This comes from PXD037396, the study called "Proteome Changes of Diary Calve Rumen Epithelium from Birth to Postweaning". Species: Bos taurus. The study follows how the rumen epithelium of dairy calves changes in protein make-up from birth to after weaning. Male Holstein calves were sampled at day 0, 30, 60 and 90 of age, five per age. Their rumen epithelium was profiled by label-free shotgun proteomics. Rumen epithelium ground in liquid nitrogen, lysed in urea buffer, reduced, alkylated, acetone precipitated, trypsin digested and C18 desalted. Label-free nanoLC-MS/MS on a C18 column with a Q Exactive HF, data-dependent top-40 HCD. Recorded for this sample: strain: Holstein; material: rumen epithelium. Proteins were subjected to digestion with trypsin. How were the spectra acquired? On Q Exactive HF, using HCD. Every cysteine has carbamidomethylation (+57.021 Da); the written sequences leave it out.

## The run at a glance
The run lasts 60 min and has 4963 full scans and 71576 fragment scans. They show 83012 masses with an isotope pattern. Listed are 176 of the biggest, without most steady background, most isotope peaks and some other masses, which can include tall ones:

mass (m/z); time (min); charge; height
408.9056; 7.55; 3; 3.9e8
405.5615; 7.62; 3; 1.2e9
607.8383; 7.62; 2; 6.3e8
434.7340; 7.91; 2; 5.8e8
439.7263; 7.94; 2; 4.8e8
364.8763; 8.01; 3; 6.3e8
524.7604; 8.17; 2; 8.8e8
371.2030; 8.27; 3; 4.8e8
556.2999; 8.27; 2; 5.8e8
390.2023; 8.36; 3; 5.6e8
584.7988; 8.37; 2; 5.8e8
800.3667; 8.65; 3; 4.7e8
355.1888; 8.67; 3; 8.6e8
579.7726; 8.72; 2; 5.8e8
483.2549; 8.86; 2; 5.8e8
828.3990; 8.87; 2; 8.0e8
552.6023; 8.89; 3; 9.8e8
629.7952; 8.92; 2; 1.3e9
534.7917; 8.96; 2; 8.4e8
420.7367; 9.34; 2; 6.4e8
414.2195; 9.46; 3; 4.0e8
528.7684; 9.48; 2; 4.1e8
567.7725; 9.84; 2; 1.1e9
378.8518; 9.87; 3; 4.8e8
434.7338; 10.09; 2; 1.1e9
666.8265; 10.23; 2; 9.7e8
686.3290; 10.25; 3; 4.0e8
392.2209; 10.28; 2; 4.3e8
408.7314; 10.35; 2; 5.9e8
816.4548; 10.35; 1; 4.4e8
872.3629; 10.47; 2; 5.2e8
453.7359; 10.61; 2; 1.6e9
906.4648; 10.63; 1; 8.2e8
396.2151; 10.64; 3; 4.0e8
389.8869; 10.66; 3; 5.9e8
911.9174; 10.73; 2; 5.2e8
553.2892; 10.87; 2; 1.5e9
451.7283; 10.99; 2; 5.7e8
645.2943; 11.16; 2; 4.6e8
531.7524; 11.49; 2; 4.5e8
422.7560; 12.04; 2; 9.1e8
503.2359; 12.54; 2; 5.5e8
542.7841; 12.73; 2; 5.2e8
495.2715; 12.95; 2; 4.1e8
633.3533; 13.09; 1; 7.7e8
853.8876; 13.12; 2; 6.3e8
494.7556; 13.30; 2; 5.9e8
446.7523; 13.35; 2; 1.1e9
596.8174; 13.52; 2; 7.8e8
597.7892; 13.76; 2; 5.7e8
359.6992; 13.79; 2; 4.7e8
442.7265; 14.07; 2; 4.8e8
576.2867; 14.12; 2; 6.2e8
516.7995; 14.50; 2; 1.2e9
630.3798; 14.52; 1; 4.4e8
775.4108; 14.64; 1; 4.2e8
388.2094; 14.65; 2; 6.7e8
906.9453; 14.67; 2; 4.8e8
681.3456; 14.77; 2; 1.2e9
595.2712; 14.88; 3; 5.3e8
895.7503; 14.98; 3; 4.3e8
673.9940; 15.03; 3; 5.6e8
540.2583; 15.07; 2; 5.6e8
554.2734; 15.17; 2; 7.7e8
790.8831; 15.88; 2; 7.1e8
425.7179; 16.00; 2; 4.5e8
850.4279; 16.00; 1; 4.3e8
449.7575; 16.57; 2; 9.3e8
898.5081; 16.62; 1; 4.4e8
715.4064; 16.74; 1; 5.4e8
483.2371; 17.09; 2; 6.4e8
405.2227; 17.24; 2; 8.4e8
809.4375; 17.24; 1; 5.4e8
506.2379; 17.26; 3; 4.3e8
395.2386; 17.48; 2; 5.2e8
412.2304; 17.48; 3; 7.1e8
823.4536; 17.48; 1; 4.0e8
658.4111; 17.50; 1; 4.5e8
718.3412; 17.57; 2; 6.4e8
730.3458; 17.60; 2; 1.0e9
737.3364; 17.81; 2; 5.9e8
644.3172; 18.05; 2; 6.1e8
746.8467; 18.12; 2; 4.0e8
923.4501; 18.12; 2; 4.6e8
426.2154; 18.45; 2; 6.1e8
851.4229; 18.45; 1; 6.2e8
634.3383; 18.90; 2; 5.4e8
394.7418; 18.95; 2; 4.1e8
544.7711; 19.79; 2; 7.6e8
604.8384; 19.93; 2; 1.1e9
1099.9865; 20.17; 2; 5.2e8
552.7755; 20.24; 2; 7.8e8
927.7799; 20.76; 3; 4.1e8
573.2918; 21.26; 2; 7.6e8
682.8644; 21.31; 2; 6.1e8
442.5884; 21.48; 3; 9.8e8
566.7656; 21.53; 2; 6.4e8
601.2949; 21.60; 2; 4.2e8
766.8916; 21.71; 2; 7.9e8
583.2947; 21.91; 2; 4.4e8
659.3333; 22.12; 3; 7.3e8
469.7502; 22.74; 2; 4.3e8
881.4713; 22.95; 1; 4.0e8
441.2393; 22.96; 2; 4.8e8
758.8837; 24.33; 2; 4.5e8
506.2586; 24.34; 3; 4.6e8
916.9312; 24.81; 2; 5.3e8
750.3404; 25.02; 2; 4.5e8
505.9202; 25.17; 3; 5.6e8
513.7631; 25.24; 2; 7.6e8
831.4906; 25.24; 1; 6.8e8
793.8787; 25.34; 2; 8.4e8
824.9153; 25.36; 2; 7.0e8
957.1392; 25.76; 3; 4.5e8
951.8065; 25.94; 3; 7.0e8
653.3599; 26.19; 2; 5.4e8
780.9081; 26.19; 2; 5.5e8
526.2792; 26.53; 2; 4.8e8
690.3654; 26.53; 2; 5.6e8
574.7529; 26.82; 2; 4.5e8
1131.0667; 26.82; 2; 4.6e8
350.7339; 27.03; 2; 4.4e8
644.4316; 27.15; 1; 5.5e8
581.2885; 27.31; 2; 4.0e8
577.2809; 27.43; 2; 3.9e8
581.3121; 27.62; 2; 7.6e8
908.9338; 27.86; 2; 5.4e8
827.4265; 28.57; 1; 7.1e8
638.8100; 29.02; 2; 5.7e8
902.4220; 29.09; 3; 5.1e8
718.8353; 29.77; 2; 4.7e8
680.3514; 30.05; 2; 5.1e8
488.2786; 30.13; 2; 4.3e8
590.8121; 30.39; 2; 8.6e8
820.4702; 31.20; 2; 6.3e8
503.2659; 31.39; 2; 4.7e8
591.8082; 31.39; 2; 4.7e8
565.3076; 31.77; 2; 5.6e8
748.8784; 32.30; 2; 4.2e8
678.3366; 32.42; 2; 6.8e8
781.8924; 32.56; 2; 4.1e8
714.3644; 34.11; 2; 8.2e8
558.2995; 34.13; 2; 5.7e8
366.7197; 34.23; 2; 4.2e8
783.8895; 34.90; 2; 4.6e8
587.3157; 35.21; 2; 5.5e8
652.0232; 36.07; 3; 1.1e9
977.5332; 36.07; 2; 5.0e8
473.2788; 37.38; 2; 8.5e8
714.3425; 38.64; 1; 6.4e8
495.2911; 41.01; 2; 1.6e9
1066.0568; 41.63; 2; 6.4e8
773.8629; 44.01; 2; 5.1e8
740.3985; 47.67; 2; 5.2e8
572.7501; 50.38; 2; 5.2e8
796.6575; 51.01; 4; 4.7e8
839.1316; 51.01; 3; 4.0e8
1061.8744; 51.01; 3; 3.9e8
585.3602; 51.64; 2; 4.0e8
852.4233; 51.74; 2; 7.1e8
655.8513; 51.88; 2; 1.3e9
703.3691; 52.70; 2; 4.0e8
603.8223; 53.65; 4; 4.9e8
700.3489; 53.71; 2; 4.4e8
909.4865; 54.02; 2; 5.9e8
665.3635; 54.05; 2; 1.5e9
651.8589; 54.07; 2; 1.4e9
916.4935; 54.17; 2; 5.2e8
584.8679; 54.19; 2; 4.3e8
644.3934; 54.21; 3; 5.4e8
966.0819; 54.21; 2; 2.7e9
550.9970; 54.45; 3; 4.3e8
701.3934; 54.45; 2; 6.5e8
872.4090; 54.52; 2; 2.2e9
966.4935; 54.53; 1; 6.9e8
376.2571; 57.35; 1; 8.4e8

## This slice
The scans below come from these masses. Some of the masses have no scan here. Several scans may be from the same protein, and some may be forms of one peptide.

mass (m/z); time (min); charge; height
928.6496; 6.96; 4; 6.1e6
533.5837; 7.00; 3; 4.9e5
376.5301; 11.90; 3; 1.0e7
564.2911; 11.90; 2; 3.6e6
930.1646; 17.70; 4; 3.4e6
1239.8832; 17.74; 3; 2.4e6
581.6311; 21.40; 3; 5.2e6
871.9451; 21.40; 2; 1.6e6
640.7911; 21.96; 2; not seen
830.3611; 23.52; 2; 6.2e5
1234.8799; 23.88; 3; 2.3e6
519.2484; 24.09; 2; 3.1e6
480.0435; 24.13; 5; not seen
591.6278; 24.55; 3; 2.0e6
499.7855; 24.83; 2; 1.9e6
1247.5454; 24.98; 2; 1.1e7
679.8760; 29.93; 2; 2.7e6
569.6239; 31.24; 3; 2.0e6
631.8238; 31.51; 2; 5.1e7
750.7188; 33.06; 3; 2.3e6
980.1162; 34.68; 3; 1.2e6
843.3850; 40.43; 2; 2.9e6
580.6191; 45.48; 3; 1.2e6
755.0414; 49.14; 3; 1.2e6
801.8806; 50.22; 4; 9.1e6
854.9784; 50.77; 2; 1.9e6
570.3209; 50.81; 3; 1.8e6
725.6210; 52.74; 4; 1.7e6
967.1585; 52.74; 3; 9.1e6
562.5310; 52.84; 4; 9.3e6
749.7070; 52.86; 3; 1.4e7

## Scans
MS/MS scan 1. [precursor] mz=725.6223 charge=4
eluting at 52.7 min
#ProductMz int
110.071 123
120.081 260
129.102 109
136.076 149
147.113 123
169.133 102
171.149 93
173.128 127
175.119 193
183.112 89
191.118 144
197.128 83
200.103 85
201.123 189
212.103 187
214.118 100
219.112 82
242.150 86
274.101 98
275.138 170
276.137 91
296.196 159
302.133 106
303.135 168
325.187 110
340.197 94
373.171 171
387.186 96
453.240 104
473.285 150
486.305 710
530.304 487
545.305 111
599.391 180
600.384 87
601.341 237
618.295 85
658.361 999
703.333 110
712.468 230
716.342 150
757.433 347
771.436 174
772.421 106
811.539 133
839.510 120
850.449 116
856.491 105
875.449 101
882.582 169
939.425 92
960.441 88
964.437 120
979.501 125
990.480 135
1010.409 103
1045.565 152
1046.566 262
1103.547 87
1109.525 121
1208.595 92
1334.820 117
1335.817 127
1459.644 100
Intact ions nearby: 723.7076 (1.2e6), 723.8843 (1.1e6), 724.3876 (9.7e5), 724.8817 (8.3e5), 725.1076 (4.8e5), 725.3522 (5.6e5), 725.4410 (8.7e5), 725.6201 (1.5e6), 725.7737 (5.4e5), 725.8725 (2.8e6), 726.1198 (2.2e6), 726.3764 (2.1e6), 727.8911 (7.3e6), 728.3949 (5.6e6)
First choice: VSDAISAQYPVVDHEFDAVVVGAGGAGLR (90%)
Protein: Succinate dehydrogenase [ubiquinone] flavoprotein subunit, mitochondrial (SDHA, P31039)
Matched peaks:
110.07,immonium H
120.08,immonium F
136.08,immonium Y
175.12,y1
242.15,internal AGL
274.10,internal SDA
296.20,internal PVV
302.13,b3
373.17,b4
387.19,internal SDAI
473.29,y5
530.30,y6
601.34,y7
658.36,y8
757.43,y9
856.49,y10
964.44,b18-17^2

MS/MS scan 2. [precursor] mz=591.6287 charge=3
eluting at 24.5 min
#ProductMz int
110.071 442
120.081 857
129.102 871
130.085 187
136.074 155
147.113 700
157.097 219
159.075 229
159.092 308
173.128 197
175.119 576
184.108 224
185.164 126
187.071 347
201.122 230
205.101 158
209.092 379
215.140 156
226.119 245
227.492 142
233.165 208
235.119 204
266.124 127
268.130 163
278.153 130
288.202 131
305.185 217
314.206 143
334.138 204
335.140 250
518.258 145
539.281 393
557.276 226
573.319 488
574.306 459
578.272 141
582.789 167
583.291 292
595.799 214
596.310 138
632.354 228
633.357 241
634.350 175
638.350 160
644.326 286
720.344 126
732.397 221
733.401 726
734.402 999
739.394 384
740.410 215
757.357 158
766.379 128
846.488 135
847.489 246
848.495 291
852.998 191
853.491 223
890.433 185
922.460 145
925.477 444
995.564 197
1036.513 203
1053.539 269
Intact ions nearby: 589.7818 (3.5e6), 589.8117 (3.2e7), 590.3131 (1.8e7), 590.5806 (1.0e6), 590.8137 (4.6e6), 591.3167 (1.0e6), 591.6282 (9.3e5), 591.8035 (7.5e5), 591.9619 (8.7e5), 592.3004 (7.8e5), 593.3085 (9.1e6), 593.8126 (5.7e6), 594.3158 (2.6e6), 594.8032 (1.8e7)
First choice: NKENPHQWTVSFGTK (99%)
Protein: Transmembrane protease serine (TMPRSS11A, E1BQ07)
Matched peaks:
110.07,immonium H
120.08,immonium F
129.10,y1-18
130.09,y1-17
147.11,y1
159.09,immonium W
226.12,b2-17
305.19,y3
518.26,y9-18^2
539.28,y5
583.29,b5
595.80,y10^2
638.35,y6
644.33,y11^2
720.34,b6
739.39,y7
757.36,y13-17^2
925.48,y8
1036.51,y9-17
1053.54,y9

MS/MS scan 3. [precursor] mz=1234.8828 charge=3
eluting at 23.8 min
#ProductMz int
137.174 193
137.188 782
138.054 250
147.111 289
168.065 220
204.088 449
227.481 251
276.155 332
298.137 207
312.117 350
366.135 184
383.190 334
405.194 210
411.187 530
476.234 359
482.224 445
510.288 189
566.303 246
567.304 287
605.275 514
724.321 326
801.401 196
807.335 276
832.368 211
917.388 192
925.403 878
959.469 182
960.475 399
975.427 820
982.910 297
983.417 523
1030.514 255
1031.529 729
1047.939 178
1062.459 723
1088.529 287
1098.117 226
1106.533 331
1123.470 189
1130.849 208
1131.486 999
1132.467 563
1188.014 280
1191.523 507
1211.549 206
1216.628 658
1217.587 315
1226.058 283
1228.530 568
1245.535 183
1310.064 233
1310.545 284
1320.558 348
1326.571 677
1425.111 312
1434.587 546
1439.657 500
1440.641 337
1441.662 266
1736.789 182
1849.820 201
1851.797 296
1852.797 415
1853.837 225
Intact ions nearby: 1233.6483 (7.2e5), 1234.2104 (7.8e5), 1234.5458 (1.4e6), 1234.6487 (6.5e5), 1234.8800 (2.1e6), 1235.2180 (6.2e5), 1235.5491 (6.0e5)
First choice: QAEVASQETKEDLPAENGENKNEESPASDEAEEK (90%)
Protein: a variant or close relative of Non-histone chromosomal protein HMG-14 (HMGN1, P02316)
Matched peaks:
147.11,y1
276.16,y2
298.14,internal PAE
312.12,b3-17
405.19,y3
411.19,b4-17
476.23,y4
482.22,b5-17
605.28,y5
807.34,y7
975.43,y9
1062.46,y10
1320.56,y12
1434.59,y13
1439.66,b27-18^2

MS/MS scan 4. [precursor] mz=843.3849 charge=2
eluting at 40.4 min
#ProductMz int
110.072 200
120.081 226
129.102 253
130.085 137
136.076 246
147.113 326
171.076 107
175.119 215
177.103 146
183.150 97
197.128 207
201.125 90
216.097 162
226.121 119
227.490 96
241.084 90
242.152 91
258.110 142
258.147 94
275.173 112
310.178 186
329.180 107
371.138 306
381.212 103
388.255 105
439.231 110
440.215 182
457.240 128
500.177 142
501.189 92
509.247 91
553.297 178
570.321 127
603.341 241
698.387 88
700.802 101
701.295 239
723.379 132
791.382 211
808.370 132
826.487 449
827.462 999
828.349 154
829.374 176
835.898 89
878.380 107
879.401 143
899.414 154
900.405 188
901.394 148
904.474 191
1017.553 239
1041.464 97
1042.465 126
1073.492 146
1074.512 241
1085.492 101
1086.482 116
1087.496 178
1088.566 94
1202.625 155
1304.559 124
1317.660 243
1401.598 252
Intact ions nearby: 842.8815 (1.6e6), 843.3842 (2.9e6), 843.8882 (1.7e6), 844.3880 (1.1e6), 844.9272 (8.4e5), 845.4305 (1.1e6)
First choice: (-17.03)-QMQEIGHAYYTAYK (99%)
Protein: Annexin A3 (ANXA3, Q3SWX7)
Matched peaks:
110.07,immonium H
129.10,y1-18
130.09,y1-17
136.08,immonium Y
147.11,y1
310.18,y2
371.14,b3
381.21,y3
440.22,y7^2
500.18,b4
878.38,b8
1041.46,b9
1042.47,b9 M+1
1073.49,y9

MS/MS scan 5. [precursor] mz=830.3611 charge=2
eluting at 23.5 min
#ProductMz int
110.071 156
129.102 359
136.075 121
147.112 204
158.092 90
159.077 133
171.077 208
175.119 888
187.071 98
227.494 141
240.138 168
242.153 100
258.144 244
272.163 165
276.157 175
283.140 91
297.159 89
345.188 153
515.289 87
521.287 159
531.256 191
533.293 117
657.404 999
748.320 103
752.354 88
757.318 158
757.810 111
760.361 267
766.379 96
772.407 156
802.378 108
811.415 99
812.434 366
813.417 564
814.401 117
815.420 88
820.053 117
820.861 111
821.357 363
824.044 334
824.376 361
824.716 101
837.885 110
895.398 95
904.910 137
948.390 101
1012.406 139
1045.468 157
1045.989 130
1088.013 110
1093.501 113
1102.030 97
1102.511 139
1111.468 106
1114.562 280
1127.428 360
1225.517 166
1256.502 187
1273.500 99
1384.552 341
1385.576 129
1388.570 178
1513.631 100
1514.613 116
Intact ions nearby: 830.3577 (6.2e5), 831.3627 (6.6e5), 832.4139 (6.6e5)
First choice: TGLYNYYDDEKEK, carrying a sodium ion in place of a proton (+21.982 Da) at an undetermined site (90%)
Protein: Serpin H1 (SERPINH1, Q2KJH6)
Matched peaks:
129.10,y1-18
136.08,immonium Y
147.11,y1
159.08,b2
258.14,y2-18
272.16,b3
276.16,y2
515.29,y4-18
531.26,b5-18
533.29,y4
748.32,b12-18^2
757.32,b12^2
821.36,precursor-18^2
948.39,y7
1012.41,b8
1111.47,y8
1127.43,b9
1225.52,y9
1256.50,b10
1384.55,b11
1388.57,y10
1513.63,b12

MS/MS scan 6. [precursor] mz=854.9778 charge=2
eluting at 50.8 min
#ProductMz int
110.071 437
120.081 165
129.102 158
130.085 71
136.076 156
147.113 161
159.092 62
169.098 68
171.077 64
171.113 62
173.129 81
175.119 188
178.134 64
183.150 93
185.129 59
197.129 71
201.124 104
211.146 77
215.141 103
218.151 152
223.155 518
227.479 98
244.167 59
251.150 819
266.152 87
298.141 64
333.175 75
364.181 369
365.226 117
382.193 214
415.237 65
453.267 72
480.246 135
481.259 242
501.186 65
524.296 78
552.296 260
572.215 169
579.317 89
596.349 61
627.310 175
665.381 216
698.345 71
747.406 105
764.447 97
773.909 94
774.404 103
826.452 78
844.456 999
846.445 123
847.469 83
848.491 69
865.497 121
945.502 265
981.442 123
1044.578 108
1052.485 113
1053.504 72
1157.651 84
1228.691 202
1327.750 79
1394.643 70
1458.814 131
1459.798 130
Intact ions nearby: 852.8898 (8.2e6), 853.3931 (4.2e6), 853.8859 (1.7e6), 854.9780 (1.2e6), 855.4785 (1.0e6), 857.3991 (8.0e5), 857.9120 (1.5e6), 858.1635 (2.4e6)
First choice: HLMVALVTPPAVFDAK (99%)
Protein: Annexin A3 (ANXA3, Q3SWX7)
Matched peaks:
110.07,immonium H
120.08,immonium F
129.10,y1-18
130.09,y1-17
147.11,y1
169.10,internal PA
171.11,internal VA
185.13,internal AL
201.12,y2-17
218.15,y2
223.16,a2
251.15,b2
266.15,internal PPA
333.18,y3
364.18,b3-18
382.19,b3
415.24,internal LMVA
453.27,a4
480.25,y4
481.26,b4
552.30,b5
579.32,y5
627.31,internal PPAVFD
665.38,b6
747.41,y7
764.45,b7
826.45,y8-18
844.46,y8
865.50,b8
945.50,y9
1044.58,y10
1157.65,y11
1228.69,y12
1327.75,y13
1458.81,y14

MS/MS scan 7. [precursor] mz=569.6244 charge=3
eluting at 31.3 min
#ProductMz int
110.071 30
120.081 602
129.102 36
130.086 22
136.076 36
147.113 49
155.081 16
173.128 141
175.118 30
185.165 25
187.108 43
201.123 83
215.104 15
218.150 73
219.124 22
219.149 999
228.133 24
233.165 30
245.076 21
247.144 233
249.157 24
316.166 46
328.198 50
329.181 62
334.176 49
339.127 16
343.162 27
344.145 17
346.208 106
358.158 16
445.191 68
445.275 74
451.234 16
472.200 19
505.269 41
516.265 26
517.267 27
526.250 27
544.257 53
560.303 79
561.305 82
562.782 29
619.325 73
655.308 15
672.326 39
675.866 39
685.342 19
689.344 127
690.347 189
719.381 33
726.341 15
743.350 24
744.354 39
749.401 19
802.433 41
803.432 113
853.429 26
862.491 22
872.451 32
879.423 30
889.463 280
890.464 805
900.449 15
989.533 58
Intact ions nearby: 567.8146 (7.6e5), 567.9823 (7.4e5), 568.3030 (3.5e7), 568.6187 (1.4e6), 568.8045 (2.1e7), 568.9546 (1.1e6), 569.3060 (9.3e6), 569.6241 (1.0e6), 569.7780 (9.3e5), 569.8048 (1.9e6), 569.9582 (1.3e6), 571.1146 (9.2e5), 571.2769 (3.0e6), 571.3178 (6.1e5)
First choice: (-17.03)-QASSLIDRPAPHFER (99%)
Protein: Protein 4.1 (EPB41L2, A0A3Q1LWK1)
Matched peaks:
110.07,immonium H
120.08,immonium F
155.08,a2
175.12,y1
339.13,b4-18
451.23,y3
505.27,y8^2
562.78,y9^2
619.33,y10^2
675.87,y11^2
685.34,y5
719.38,y12^2
853.43,y7
Probable co-eluting peptide: FVSLEDVQAK, charge 2, m/z 568.30; its peaks: y1 147.11, y2 218.15, b2 247.14, b3 334.18, y3 346.21, y4 445.28, y5 560.30, y6 689.34, y7 802.43, y8 889.46

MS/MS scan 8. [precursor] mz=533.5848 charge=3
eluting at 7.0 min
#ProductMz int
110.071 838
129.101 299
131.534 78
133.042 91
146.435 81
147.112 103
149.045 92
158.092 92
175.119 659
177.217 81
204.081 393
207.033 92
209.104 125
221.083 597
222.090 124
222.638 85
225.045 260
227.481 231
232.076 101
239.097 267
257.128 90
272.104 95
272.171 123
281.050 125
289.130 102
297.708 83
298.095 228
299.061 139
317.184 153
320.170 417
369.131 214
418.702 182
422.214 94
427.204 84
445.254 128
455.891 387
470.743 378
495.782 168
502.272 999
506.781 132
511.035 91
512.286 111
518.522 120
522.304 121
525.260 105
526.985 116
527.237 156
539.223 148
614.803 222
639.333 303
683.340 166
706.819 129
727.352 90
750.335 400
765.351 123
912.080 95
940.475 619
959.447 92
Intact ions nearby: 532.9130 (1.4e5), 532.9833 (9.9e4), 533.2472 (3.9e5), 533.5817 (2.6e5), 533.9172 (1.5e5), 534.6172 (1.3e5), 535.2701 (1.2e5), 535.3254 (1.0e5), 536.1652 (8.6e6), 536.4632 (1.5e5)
First choice: CAHCKPGFHGQAAR selected as M+2 (99%)
Protein: Laminin subunit beta-2 (LAMB2, E1BDK6)
Matched peaks:
110.07,immonium H
133.04,a1
158.09,y1-17
175.12,y1
204.08,a2
209.10,internal AH
232.08,b2
298.10,internal HC
320.17,y6^2
369.13,b3
422.21,y8^2
445.25,y4
455.89,y12^3
470.74,y9^2
502.27,y5
527.24,precursor-17^3
539.22,b9-18^2
614.80,y11^2
639.33,y6
683.34,y12^2
940.48,y9

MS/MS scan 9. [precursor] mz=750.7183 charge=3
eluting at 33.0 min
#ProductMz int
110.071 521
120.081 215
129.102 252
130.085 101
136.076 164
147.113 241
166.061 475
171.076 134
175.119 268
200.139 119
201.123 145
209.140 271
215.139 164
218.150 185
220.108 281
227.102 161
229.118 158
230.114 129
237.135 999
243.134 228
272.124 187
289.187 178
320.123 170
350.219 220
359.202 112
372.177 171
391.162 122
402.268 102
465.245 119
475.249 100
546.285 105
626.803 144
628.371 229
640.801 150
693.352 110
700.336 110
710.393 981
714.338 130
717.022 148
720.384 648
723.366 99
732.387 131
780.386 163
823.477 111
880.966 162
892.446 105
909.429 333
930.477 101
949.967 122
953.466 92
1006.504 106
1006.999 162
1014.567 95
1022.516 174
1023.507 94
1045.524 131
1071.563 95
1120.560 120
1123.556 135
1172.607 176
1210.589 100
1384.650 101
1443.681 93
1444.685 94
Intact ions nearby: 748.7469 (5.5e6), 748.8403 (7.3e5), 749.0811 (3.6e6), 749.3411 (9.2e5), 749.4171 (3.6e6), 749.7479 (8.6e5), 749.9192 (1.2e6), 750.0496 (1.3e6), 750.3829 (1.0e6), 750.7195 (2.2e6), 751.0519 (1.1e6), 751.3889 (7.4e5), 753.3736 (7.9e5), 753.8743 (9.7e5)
First choice: FDGAVTLTHSGGHFIPAAAPQR (90%)
Protein: Esterase OVCA2 (OVCA2, Q3SZ07)
Matched peaks:
110.07,immonium H
120.08,immonium F
175.12,y1
320.12,b3
391.16,b4
640.80,b13^2
710.39,y7
714.34,b14^2
723.37,y14^2
823.48,y8
880.97,y17^2
Probable co-eluting peptide: STTSTIESFAAQEK, charge 2, m/z 750.36; its peaks: y1 147.11, y4 475.25, y5 546.29, y6 693.35, y7 780.39, y8 909.43, y9 1022.52, y10 1123.56, y11 1210.59

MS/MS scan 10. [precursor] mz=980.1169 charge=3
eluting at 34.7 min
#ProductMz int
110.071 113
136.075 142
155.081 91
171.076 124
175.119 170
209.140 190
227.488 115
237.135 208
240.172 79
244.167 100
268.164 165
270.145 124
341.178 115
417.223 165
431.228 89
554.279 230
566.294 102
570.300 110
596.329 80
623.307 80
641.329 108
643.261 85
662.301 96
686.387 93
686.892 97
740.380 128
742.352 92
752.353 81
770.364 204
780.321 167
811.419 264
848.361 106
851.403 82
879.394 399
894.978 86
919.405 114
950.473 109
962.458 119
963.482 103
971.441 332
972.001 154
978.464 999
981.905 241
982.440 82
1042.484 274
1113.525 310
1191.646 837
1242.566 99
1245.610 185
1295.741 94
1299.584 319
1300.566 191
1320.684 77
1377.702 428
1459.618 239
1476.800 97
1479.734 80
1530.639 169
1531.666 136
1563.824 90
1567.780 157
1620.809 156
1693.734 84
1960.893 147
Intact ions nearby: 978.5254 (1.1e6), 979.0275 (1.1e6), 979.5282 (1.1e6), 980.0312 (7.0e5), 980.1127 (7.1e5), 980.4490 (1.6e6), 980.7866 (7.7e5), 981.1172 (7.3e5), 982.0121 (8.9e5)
First choice: HVN(+0.98)GQDQVVPGLYACGEAACASVHGANR (90%)
Protein: a variant or close relative of Succinate dehydrogenase [ubiquinone] flavoprotein subunit, mitochondrial (SDHA, P31039)
Matched peaks:
110.07,immonium H
136.08,immonium Y
155.08,internal PG
175.12,y1
209.14,a2
237.14,b2
268.16,internal PGL
417.22,y4
431.23,internal PGLY
554.28,y5
623.31,b12^2
662.30,internal PGLYAC
740.38,y7
780.32,b7
811.42,y8
851.40,a8
879.39,b8
950.47,a9
971.44,y9
978.46,b9
1042.48,y10
1113.53,y11
1242.57,y12
1245.61,b12
1299.58,y13
1459.62,y14
1479.73,b14
1530.64,y15
1693.73,y16
1960.89,y19

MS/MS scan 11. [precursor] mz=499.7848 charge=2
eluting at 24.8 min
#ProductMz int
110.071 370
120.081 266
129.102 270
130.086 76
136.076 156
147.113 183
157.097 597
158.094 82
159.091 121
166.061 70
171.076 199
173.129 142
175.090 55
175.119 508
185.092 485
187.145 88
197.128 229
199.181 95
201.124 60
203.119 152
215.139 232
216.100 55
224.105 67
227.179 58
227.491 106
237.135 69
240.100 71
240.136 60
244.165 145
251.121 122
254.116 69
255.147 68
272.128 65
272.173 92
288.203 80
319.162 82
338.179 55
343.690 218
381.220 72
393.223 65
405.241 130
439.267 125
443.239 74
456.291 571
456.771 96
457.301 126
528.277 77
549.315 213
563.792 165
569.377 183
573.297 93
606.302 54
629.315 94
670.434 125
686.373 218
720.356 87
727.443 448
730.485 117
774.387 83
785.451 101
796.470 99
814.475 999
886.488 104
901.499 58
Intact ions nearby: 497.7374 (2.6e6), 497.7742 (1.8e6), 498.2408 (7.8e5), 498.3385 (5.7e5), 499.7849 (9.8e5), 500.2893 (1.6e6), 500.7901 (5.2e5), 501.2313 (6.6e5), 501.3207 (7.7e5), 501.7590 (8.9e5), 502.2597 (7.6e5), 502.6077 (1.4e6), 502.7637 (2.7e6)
First choice: SPSGTLPALR (99%)
Protein: Metaxin-1 (MTX1, Q2TBS1)
Matched peaks:
157.10,a2
158.09,y1-17
175.12,y1
185.09,b2
187.15,internal TL-28
197.13,internal TL-18
215.14,internal TL
254.12,b3-18
272.13,b3
288.20,y2
439.27,y4-17
456.29,y4
569.38,y5
727.44,y7
796.47,y8-18
814.48,y8

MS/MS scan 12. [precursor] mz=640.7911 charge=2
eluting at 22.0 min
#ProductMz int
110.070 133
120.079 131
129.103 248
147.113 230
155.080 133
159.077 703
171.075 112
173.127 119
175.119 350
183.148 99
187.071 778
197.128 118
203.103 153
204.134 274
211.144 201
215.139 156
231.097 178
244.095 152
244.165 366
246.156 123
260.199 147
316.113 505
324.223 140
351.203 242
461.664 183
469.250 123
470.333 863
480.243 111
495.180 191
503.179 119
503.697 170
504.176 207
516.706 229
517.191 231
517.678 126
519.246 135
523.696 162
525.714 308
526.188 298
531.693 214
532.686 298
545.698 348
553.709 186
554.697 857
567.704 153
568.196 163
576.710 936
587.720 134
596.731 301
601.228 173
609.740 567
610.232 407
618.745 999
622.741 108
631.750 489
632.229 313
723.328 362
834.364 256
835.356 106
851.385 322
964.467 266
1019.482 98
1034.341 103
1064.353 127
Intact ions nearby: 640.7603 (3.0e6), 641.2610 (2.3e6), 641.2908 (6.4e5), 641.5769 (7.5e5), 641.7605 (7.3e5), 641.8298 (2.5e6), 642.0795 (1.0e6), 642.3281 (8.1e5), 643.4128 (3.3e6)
First choice: DAELQDQEFGK selected as M+1 (90%)
Protein: Tankyrase 1 binding protein 1 (TNKS1BP1, A0A3Q1N4H7)
Matched peaks:
120.08,immonium F
129.10,y1-18
147.11,y1
159.08,a2
187.07,b2
204.13,y2
316.11,b3
351.20,y3
480.24,y4
723.33,y6
834.36,y7-17
851.39,y7
964.47,y8

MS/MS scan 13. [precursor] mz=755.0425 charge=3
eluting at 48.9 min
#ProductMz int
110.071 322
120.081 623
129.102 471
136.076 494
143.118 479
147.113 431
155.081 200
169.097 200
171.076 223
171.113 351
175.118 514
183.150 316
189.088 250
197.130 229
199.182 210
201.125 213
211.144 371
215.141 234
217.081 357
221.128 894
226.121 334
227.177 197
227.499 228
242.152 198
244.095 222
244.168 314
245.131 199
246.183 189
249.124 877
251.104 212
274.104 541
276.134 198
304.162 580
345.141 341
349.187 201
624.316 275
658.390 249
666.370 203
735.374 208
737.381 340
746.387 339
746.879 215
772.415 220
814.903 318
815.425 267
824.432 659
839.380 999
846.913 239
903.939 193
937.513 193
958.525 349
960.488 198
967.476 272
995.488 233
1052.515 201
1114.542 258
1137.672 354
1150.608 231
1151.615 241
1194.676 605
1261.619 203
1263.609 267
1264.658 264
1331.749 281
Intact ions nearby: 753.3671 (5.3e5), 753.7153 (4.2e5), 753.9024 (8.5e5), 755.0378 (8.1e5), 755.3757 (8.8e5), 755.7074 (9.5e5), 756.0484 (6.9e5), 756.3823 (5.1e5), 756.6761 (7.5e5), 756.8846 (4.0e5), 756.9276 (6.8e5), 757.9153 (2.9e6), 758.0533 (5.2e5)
First choice: TDGALLVNAM(+15.99)FFKPHWDER (90%)
Protein: Serpin H1 (SERPINH1, Q2KJH6)
Matched peaks:
110.07,immonium H
120.08,immonium F
175.12,y1
189.09,a2
217.08,b2
242.15,internal GAL
244.10,internal DGA
274.10,b3
304.16,y2
345.14,b4
814.90,y13-64^2
839.38,y6
846.91,y13^2
967.48,y7
995.49,y16^2
1114.54,y8
1261.62,y9

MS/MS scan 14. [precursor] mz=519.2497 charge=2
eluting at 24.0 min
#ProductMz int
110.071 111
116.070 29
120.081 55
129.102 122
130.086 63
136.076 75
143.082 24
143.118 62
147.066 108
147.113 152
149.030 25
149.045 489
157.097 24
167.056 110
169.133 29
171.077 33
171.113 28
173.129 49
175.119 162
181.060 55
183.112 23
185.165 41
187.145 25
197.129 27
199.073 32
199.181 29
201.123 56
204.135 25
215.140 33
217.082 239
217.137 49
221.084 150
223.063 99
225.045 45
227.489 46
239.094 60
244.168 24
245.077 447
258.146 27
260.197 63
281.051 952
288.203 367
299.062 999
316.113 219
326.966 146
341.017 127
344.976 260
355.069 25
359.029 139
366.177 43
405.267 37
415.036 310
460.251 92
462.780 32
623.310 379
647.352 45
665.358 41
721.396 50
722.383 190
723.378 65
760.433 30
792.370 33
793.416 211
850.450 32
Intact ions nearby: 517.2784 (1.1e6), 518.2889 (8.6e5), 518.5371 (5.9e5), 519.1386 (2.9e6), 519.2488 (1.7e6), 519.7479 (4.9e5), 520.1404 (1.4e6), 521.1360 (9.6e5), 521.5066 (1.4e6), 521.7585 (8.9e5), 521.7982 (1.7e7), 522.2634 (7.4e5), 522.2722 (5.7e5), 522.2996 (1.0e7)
First choice: DEAVYGDLR (99%)
Protein: Proteasome activator complex subunit 2 (PSME2, Q5E9G3)
Matched peaks:
136.08,immonium Y
175.12,y1
217.08,a2
245.08,b2
288.20,y2
316.11,b3
460.25,y4
623.31,y5
722.38,y6
793.42,y7

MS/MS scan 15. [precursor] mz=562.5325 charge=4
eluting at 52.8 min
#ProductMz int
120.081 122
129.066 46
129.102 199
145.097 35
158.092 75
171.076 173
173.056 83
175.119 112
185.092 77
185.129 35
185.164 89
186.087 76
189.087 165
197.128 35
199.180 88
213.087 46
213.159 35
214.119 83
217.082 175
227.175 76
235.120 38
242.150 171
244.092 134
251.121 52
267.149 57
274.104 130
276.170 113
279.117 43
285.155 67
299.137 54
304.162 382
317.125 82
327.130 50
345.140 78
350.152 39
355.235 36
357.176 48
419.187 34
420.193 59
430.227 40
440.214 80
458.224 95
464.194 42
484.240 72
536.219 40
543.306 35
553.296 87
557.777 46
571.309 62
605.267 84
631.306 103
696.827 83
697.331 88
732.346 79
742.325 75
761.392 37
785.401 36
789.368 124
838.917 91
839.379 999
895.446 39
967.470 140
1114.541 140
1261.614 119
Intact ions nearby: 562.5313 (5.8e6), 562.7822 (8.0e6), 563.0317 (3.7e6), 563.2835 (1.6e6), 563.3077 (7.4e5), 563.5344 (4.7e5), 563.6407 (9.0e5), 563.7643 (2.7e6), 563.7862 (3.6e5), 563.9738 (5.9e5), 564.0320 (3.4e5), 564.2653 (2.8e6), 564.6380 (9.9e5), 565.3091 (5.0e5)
Compared with scan 13, the neutral mass is about 16.00 Da lighter. The peaks in common include that scan's b3, b4, y1, y2, y6, y7, y8 and y9.
First choice: TDGALLVNAMFFKPHWDER (99%)
Protein: Serpin H1 (SERPINH1, Q2KJH6)
Matched peaks:
120.08,immonium F
129.07,internal GA
158.09,y1-17
173.06,internal DG
175.12,y1
185.13,internal AL
185.16,internal LV-28
186.09,internal NA
189.09,a2
199.18,internal LL-28
213.16,internal LV
214.12,internal VN
217.08,b2
227.18,internal LL
235.12,internal PH
242.15,internal GAL
244.09,internal DGA
251.12,internal MF-28
274.10,b3
276.17,internal FK
279.12,internal MF
285.16,internal VNA
304.16,y2
317.13,internal NAM
327.13,b4-18
345.14,b4
350.15,internal AMF
355.24,internal GALL
357.18,internal DGAL
419.19,y3
420.19,y6^2
430.23,a5
440.21,b5-18
458.22,b5
464.19,internal NAMF
484.24,y7^2
553.30,b6-18
557.78,y8^2
571.31,b6
605.27,y4
631.31,y9^2
696.83,y10^2
697.33,y10^2 M+1
732.35,y11^2
742.33,y5
789.37,y12^2
839.38,y6
895.45,y14^2
967.47,y7
1114.54,y8
1261.61,y9

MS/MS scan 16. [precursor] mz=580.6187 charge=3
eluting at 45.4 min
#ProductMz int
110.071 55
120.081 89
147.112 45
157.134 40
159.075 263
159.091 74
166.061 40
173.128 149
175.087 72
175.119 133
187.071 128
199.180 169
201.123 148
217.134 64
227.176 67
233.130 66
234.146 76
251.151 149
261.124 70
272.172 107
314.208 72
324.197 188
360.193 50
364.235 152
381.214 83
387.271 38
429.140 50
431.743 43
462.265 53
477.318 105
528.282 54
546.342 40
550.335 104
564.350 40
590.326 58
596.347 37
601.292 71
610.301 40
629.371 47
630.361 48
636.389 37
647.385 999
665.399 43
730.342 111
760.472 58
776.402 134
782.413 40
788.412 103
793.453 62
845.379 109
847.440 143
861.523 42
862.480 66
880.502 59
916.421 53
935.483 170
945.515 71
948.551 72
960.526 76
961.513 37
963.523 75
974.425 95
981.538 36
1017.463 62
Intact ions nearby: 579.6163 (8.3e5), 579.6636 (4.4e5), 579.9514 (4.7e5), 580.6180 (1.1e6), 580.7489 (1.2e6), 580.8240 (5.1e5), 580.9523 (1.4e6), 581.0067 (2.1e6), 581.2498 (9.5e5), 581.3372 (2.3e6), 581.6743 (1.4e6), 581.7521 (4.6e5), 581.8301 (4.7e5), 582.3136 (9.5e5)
First choice: PFLDHLTWEAEEPR (85%)
Protein: Laminin subunit beta-2 (LAMB2, E1BDK6)
Matched peaks:
110.07,immonium H
120.08,immonium F
159.09,immonium W
175.12,y1
217.13,a2
272.17,y2
601.29,y5
610.30,b5
730.34,y6
916.42,y7
1017.46,y8

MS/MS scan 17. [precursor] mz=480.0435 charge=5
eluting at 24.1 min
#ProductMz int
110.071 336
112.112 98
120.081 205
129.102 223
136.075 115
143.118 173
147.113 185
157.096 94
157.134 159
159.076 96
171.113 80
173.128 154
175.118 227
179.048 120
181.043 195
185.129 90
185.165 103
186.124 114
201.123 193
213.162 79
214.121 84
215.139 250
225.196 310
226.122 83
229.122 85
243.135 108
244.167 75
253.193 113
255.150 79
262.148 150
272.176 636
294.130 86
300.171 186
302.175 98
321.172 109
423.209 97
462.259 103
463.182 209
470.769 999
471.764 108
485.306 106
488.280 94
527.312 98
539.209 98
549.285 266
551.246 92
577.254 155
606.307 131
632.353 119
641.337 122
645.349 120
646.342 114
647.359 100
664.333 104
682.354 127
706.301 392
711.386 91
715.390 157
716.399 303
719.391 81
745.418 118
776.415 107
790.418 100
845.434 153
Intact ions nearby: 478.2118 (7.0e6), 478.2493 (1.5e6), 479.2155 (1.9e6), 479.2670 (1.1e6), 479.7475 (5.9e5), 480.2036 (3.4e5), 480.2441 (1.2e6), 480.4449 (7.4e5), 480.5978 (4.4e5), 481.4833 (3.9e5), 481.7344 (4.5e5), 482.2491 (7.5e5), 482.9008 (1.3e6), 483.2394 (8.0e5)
First choice: SPCGHVLPQDDHIPGTLRPGSR (90%)
Protein: Laminin subunit beta-2 (LAMB2, E1BDK6)
Matched peaks:
110.07,immonium H
157.10,a2
175.12,y1
262.15,y2
462.26,y9-17^2
470.77,y9^2
527.31,y10^2
539.21,b5
549.29,y15^3

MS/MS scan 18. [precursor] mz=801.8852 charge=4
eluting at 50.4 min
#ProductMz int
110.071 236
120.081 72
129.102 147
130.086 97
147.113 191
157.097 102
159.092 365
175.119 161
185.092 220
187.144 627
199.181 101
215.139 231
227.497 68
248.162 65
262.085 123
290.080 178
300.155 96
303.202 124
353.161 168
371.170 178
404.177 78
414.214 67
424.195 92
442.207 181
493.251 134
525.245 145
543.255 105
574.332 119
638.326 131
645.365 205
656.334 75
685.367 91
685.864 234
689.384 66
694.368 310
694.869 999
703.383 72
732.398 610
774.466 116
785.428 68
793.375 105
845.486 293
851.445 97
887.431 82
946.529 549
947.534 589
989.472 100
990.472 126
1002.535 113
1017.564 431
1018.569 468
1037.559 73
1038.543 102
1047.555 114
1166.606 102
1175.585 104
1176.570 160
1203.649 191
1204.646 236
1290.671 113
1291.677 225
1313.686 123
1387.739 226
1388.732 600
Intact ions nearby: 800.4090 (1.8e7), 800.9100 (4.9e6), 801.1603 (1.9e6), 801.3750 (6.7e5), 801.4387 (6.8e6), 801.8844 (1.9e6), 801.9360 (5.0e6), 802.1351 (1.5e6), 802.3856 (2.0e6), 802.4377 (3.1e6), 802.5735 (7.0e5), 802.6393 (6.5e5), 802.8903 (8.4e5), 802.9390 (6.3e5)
First choice: GMGWIHFSSEEELHNALQQENHVIDGVK (60%)
Protein: SRA stem-loop-interacting RNA-binding protein, mitochondrial (SLIRP, Q32P59), if the peptide is right
Matched peaks:
110.07,immonium H
120.08,immonium F
129.10,y1-18
130.09,y1-17
147.11,y1
159.09,immonium W
303.20,y3
851.45,y15^2
887.43,y23^3

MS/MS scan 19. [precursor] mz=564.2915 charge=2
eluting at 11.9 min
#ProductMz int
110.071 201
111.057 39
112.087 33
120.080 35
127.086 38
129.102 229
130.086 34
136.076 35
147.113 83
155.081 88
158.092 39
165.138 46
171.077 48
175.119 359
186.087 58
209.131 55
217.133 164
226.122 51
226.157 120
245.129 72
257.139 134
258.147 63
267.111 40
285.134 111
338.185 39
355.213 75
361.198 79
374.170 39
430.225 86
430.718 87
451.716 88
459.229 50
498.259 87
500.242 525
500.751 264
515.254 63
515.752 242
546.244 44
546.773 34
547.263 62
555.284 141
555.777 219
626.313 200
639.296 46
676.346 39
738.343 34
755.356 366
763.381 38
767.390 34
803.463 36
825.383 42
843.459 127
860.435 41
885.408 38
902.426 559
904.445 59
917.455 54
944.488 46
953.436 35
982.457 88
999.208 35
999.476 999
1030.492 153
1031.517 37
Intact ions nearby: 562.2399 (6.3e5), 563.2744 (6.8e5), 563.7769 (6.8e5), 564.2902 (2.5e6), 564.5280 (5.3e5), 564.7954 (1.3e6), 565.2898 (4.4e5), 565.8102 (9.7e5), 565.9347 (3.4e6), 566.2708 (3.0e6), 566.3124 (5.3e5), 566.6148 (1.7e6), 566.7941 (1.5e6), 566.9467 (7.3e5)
First choice: KPFEQHWR (99%)
Protein: Succinate dehydrogenase [ubiquinone] flavoprotein subunit, mitochondrial (SDHA, P31039)
Matched peaks:
110.07,immonium H
112.09,immonium R-17
120.08,immonium F
158.09,y1-17
175.12,y1
209.13,b2-17
217.13,internal PF-28
226.16,b2
245.13,internal PF
355.21,b3-18
361.20,y2
374.17,internal PFE
451.72,y6^2
498.26,y3
500.24,y7^2
555.28,precursor-18^2
555.78,precursor-17^2
626.31,y4
755.36,y5
767.39,b6
885.41,y6-17
902.43,y6
982.46,y7-17
999.48,y7

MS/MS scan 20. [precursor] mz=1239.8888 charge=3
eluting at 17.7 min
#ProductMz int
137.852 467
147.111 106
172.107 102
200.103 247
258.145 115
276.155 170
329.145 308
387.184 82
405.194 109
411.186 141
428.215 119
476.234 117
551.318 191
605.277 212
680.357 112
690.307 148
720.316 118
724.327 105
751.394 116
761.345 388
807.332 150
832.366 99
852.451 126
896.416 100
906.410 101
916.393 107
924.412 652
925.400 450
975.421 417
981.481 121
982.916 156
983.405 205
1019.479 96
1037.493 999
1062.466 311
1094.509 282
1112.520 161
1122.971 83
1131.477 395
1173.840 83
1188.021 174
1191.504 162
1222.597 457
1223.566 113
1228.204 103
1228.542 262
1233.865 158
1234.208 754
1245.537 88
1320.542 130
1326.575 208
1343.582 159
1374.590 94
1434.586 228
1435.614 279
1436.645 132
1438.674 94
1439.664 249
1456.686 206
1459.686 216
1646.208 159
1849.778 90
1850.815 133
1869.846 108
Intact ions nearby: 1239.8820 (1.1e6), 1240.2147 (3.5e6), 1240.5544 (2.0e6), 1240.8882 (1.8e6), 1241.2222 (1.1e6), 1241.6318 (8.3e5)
First choice: QAEVANQETKEDLPAEN(+0.98)GETKNEESPASDEAEEK (99%)
Protein: Non-histone chromosomal protein HMG-14 (HMGN1, P02316)
Matched peaks:
147.11,y1
172.11,a2
200.10,b2
258.15,y2-18
276.16,y2
329.15,b3
387.18,y3-18
405.19,y3
411.19,b4-17
428.22,b4
476.23,y4
605.28,y5
720.32,y6
724.33,b7-17
807.33,y7
832.37,y15^2
916.39,y17-18^2
925.40,y17^2
975.42,y9
982.92,y18^2
1062.47,y10
1122.97,y21-17^2
1131.48,y21^2
1188.02,y22^2
1191.50,y11
1233.87,precursor-18^3
1234.21,precursor-17^3
1245.54,y23^2
1320.54,y12
1326.58,b12-17
1434.59,y13
1438.67,b13-18
1439.66,b13-17
1456.69,b13
1849.78,y17
1850.82,b17-18

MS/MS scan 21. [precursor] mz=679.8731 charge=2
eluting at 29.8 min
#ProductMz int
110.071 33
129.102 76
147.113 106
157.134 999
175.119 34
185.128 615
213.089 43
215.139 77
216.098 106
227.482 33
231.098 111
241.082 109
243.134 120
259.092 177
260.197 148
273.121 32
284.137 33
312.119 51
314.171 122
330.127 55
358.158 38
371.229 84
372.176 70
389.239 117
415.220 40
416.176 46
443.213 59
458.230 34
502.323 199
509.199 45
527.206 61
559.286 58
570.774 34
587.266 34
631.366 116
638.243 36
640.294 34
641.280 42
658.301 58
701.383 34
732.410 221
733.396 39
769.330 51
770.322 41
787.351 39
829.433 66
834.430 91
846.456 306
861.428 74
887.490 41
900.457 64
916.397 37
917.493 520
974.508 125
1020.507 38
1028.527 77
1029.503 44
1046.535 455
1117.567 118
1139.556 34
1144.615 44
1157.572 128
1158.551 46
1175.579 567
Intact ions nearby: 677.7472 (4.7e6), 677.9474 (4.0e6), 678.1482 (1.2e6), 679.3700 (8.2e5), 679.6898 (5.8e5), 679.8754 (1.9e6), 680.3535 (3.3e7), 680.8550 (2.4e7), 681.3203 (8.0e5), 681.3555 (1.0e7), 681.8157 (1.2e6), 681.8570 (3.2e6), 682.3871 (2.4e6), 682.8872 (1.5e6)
First choice: KIPWTAASSELR (90%)
Protein: SRA stem-loop-interacting RNA-binding protein, mitochondrial (SLIRP, Q32P59)
Matched peaks:
175.12,y1
559.29,y10^2
733.40,y7
834.43,y8
1020.51,y9
1117.57,y10
Probable co-eluting peptide: ALEEANTELELK, charge 2, m/z 680.35; its peaks: y1 147.11, b2 185.13, y2 260.20, b3 314.17, y3 389.24, b4 443.21, y4 502.32, y5 631.37, y6 732.41, y7 846.46, y8 917.49, y9 1046.54, y10 1175.58

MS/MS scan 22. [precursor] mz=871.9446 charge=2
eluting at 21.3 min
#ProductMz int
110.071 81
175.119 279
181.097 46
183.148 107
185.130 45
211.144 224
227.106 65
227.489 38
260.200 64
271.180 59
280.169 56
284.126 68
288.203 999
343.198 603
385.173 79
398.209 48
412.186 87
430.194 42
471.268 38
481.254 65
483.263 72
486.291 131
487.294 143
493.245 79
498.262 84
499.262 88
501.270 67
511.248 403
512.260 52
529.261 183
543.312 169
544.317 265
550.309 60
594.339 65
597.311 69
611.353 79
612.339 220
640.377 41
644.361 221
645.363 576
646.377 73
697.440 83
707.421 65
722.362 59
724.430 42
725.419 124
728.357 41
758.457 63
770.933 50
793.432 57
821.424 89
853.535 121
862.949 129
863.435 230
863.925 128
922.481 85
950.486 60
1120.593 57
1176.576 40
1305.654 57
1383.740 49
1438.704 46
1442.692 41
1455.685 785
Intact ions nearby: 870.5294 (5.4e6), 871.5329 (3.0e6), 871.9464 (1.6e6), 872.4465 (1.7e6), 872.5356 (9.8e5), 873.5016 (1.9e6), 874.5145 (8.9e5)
Relative to scan 14, this peptide measures about 705.39 Da heavier. Recurring here: scan 14's y1, y2 and y7. Moved by the same mass: that scan's b2 to 950.49 (b8 here).
First choice: ALVHERDEAVYGDLR (99%)
Protein: Proteasome activator complex subunit 2 (PSME2, Q5E9G3)
Matched peaks:
110.07,immonium H
175.12,y1
185.13,b2
271.18,y2-17
288.20,y2
511.25,b9^2
550.31,b5
597.31,y10^2
728.36,b13^2
793.43,y7
821.42,b7
862.95,precursor-18^2
863.44,precursor-17^2
922.48,y8
950.49,b8
1120.59,b10
1176.58,y10-17
1438.70,b13-17
1442.69,y12-17
1455.69,b13

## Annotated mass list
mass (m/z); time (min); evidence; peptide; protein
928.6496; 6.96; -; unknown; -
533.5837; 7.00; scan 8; CAHCKPGFHGQAAR selected as M+2; LAMB2
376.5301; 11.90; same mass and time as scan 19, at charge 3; KPFEQHWR; SDHA
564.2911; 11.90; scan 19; KPFEQHWR; SDHA
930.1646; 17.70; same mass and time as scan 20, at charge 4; QAEVANQETKEDLPAEN(+0.98)GETKNEESPASDEAEEK; HMGN1
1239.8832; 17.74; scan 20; QAEVANQETKEDLPAEN(+0.98)GETKNEESPASDEAEEK; HMGN1
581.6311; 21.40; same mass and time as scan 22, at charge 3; ALVHERDEAVYGDLR; PSME2
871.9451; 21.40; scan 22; ALVHERDEAVYGDLR; PSME2
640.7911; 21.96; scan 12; DAELQDQEFGK selected as M+1; TNKS1BP1
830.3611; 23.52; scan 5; TGLYNYYDDEKEK and a sodium ion in place of a proton (+21.982 Da), position not fixed by the fragments; SERPINH1
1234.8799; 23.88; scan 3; QAEVASQETKEDLPAENGENKNEESPASDEAEEK; a variant or close relative of HMGN1
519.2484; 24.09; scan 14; DEAVYGDLR; PSME2
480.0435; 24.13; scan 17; SPCGHVLPQDDHIPGTLRPGSR; LAMB2
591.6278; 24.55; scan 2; NKENPHQWTVSFGTK; TMPRSS11A
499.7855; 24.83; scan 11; SPSGTLPALR; MTX1
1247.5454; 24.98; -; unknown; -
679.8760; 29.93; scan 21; KIPWTAASSELR; SLIRP
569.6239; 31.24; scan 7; (-17.03)-QASSLIDRPAPHFER; EPB41L2
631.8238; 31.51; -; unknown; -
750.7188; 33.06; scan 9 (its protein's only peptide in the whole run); FDGAVTLTHSGGHFIPAAAPQR; OVCA2 (rests on one peptide)
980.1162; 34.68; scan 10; HVN(+0.98)GQDQVVPGLYACGEAACASVHGANR; a variant or close relative of SDHA
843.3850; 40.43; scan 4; (-17.03)-QMQEIGHAYYTAYK; ANXA3
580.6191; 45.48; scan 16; PFLDHLTWEAEEPR; LAMB2
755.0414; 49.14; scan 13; TDGALLVNAM(+15.99)FFKPHWDER; SERPINH1
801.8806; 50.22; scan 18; GMGWIHFSSEEELHNALQQENHVIDGVK (uncertain); SLIRP, if the peptide is right
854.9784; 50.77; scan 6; HLMVALVTPPAVFDAK; ANXA3
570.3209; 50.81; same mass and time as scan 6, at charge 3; HLMVALVTPPAVFDAK; ANXA3
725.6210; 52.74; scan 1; VSDAISAQYPVVDHEFDAVVVGAGGAGLR; SDHA
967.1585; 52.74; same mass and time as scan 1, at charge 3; VSDAISAQYPVVDHEFDAVVVGAGGAGLR; SDHA
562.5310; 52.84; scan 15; TDGALLVNAMFFKPHWDER; SERPINH1
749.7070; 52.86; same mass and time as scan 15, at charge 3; TDGALLVNAMFFKPHWDER; SERPINH1

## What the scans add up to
- Scans 1, 10 and 19: 3 peptides of Succinate dehydrogenase [ubiquinone] flavoprotein subunit, mitochondrial (SDHA, P31039) or of its close relatives.
- Scans 3 and 20: 2 peptides of Non-histone chromosomal protein HMG-14 (HMGN1, P02316) or of its close relatives.
- Scans 4 and 6: 2 peptides of Annexin A3 (ANXA3, Q3SWX7). These scans cover residues 82-97 and 124-137 of its 323 residues.
- Scans 5, 13 and 15: 2 peptides of Serpin H1 (SERPINH1, Q2KJH6). These scans cover residues 195-213 and 240-252 of its 418 residues.
- Scans 8, 16 and 17: 3 peptides of Laminin subunit beta-2 (LAMB2, E1BDK6). These scans cover residues 566-579, 656-677 and 1023-1036 of its 1802 residues.
- Scans 14 and 22: 2 peptides of Proteasome activator complex subunit 2 (PSME2, Q5E9G3). These scans cover residues 189-203 of its 239 residues.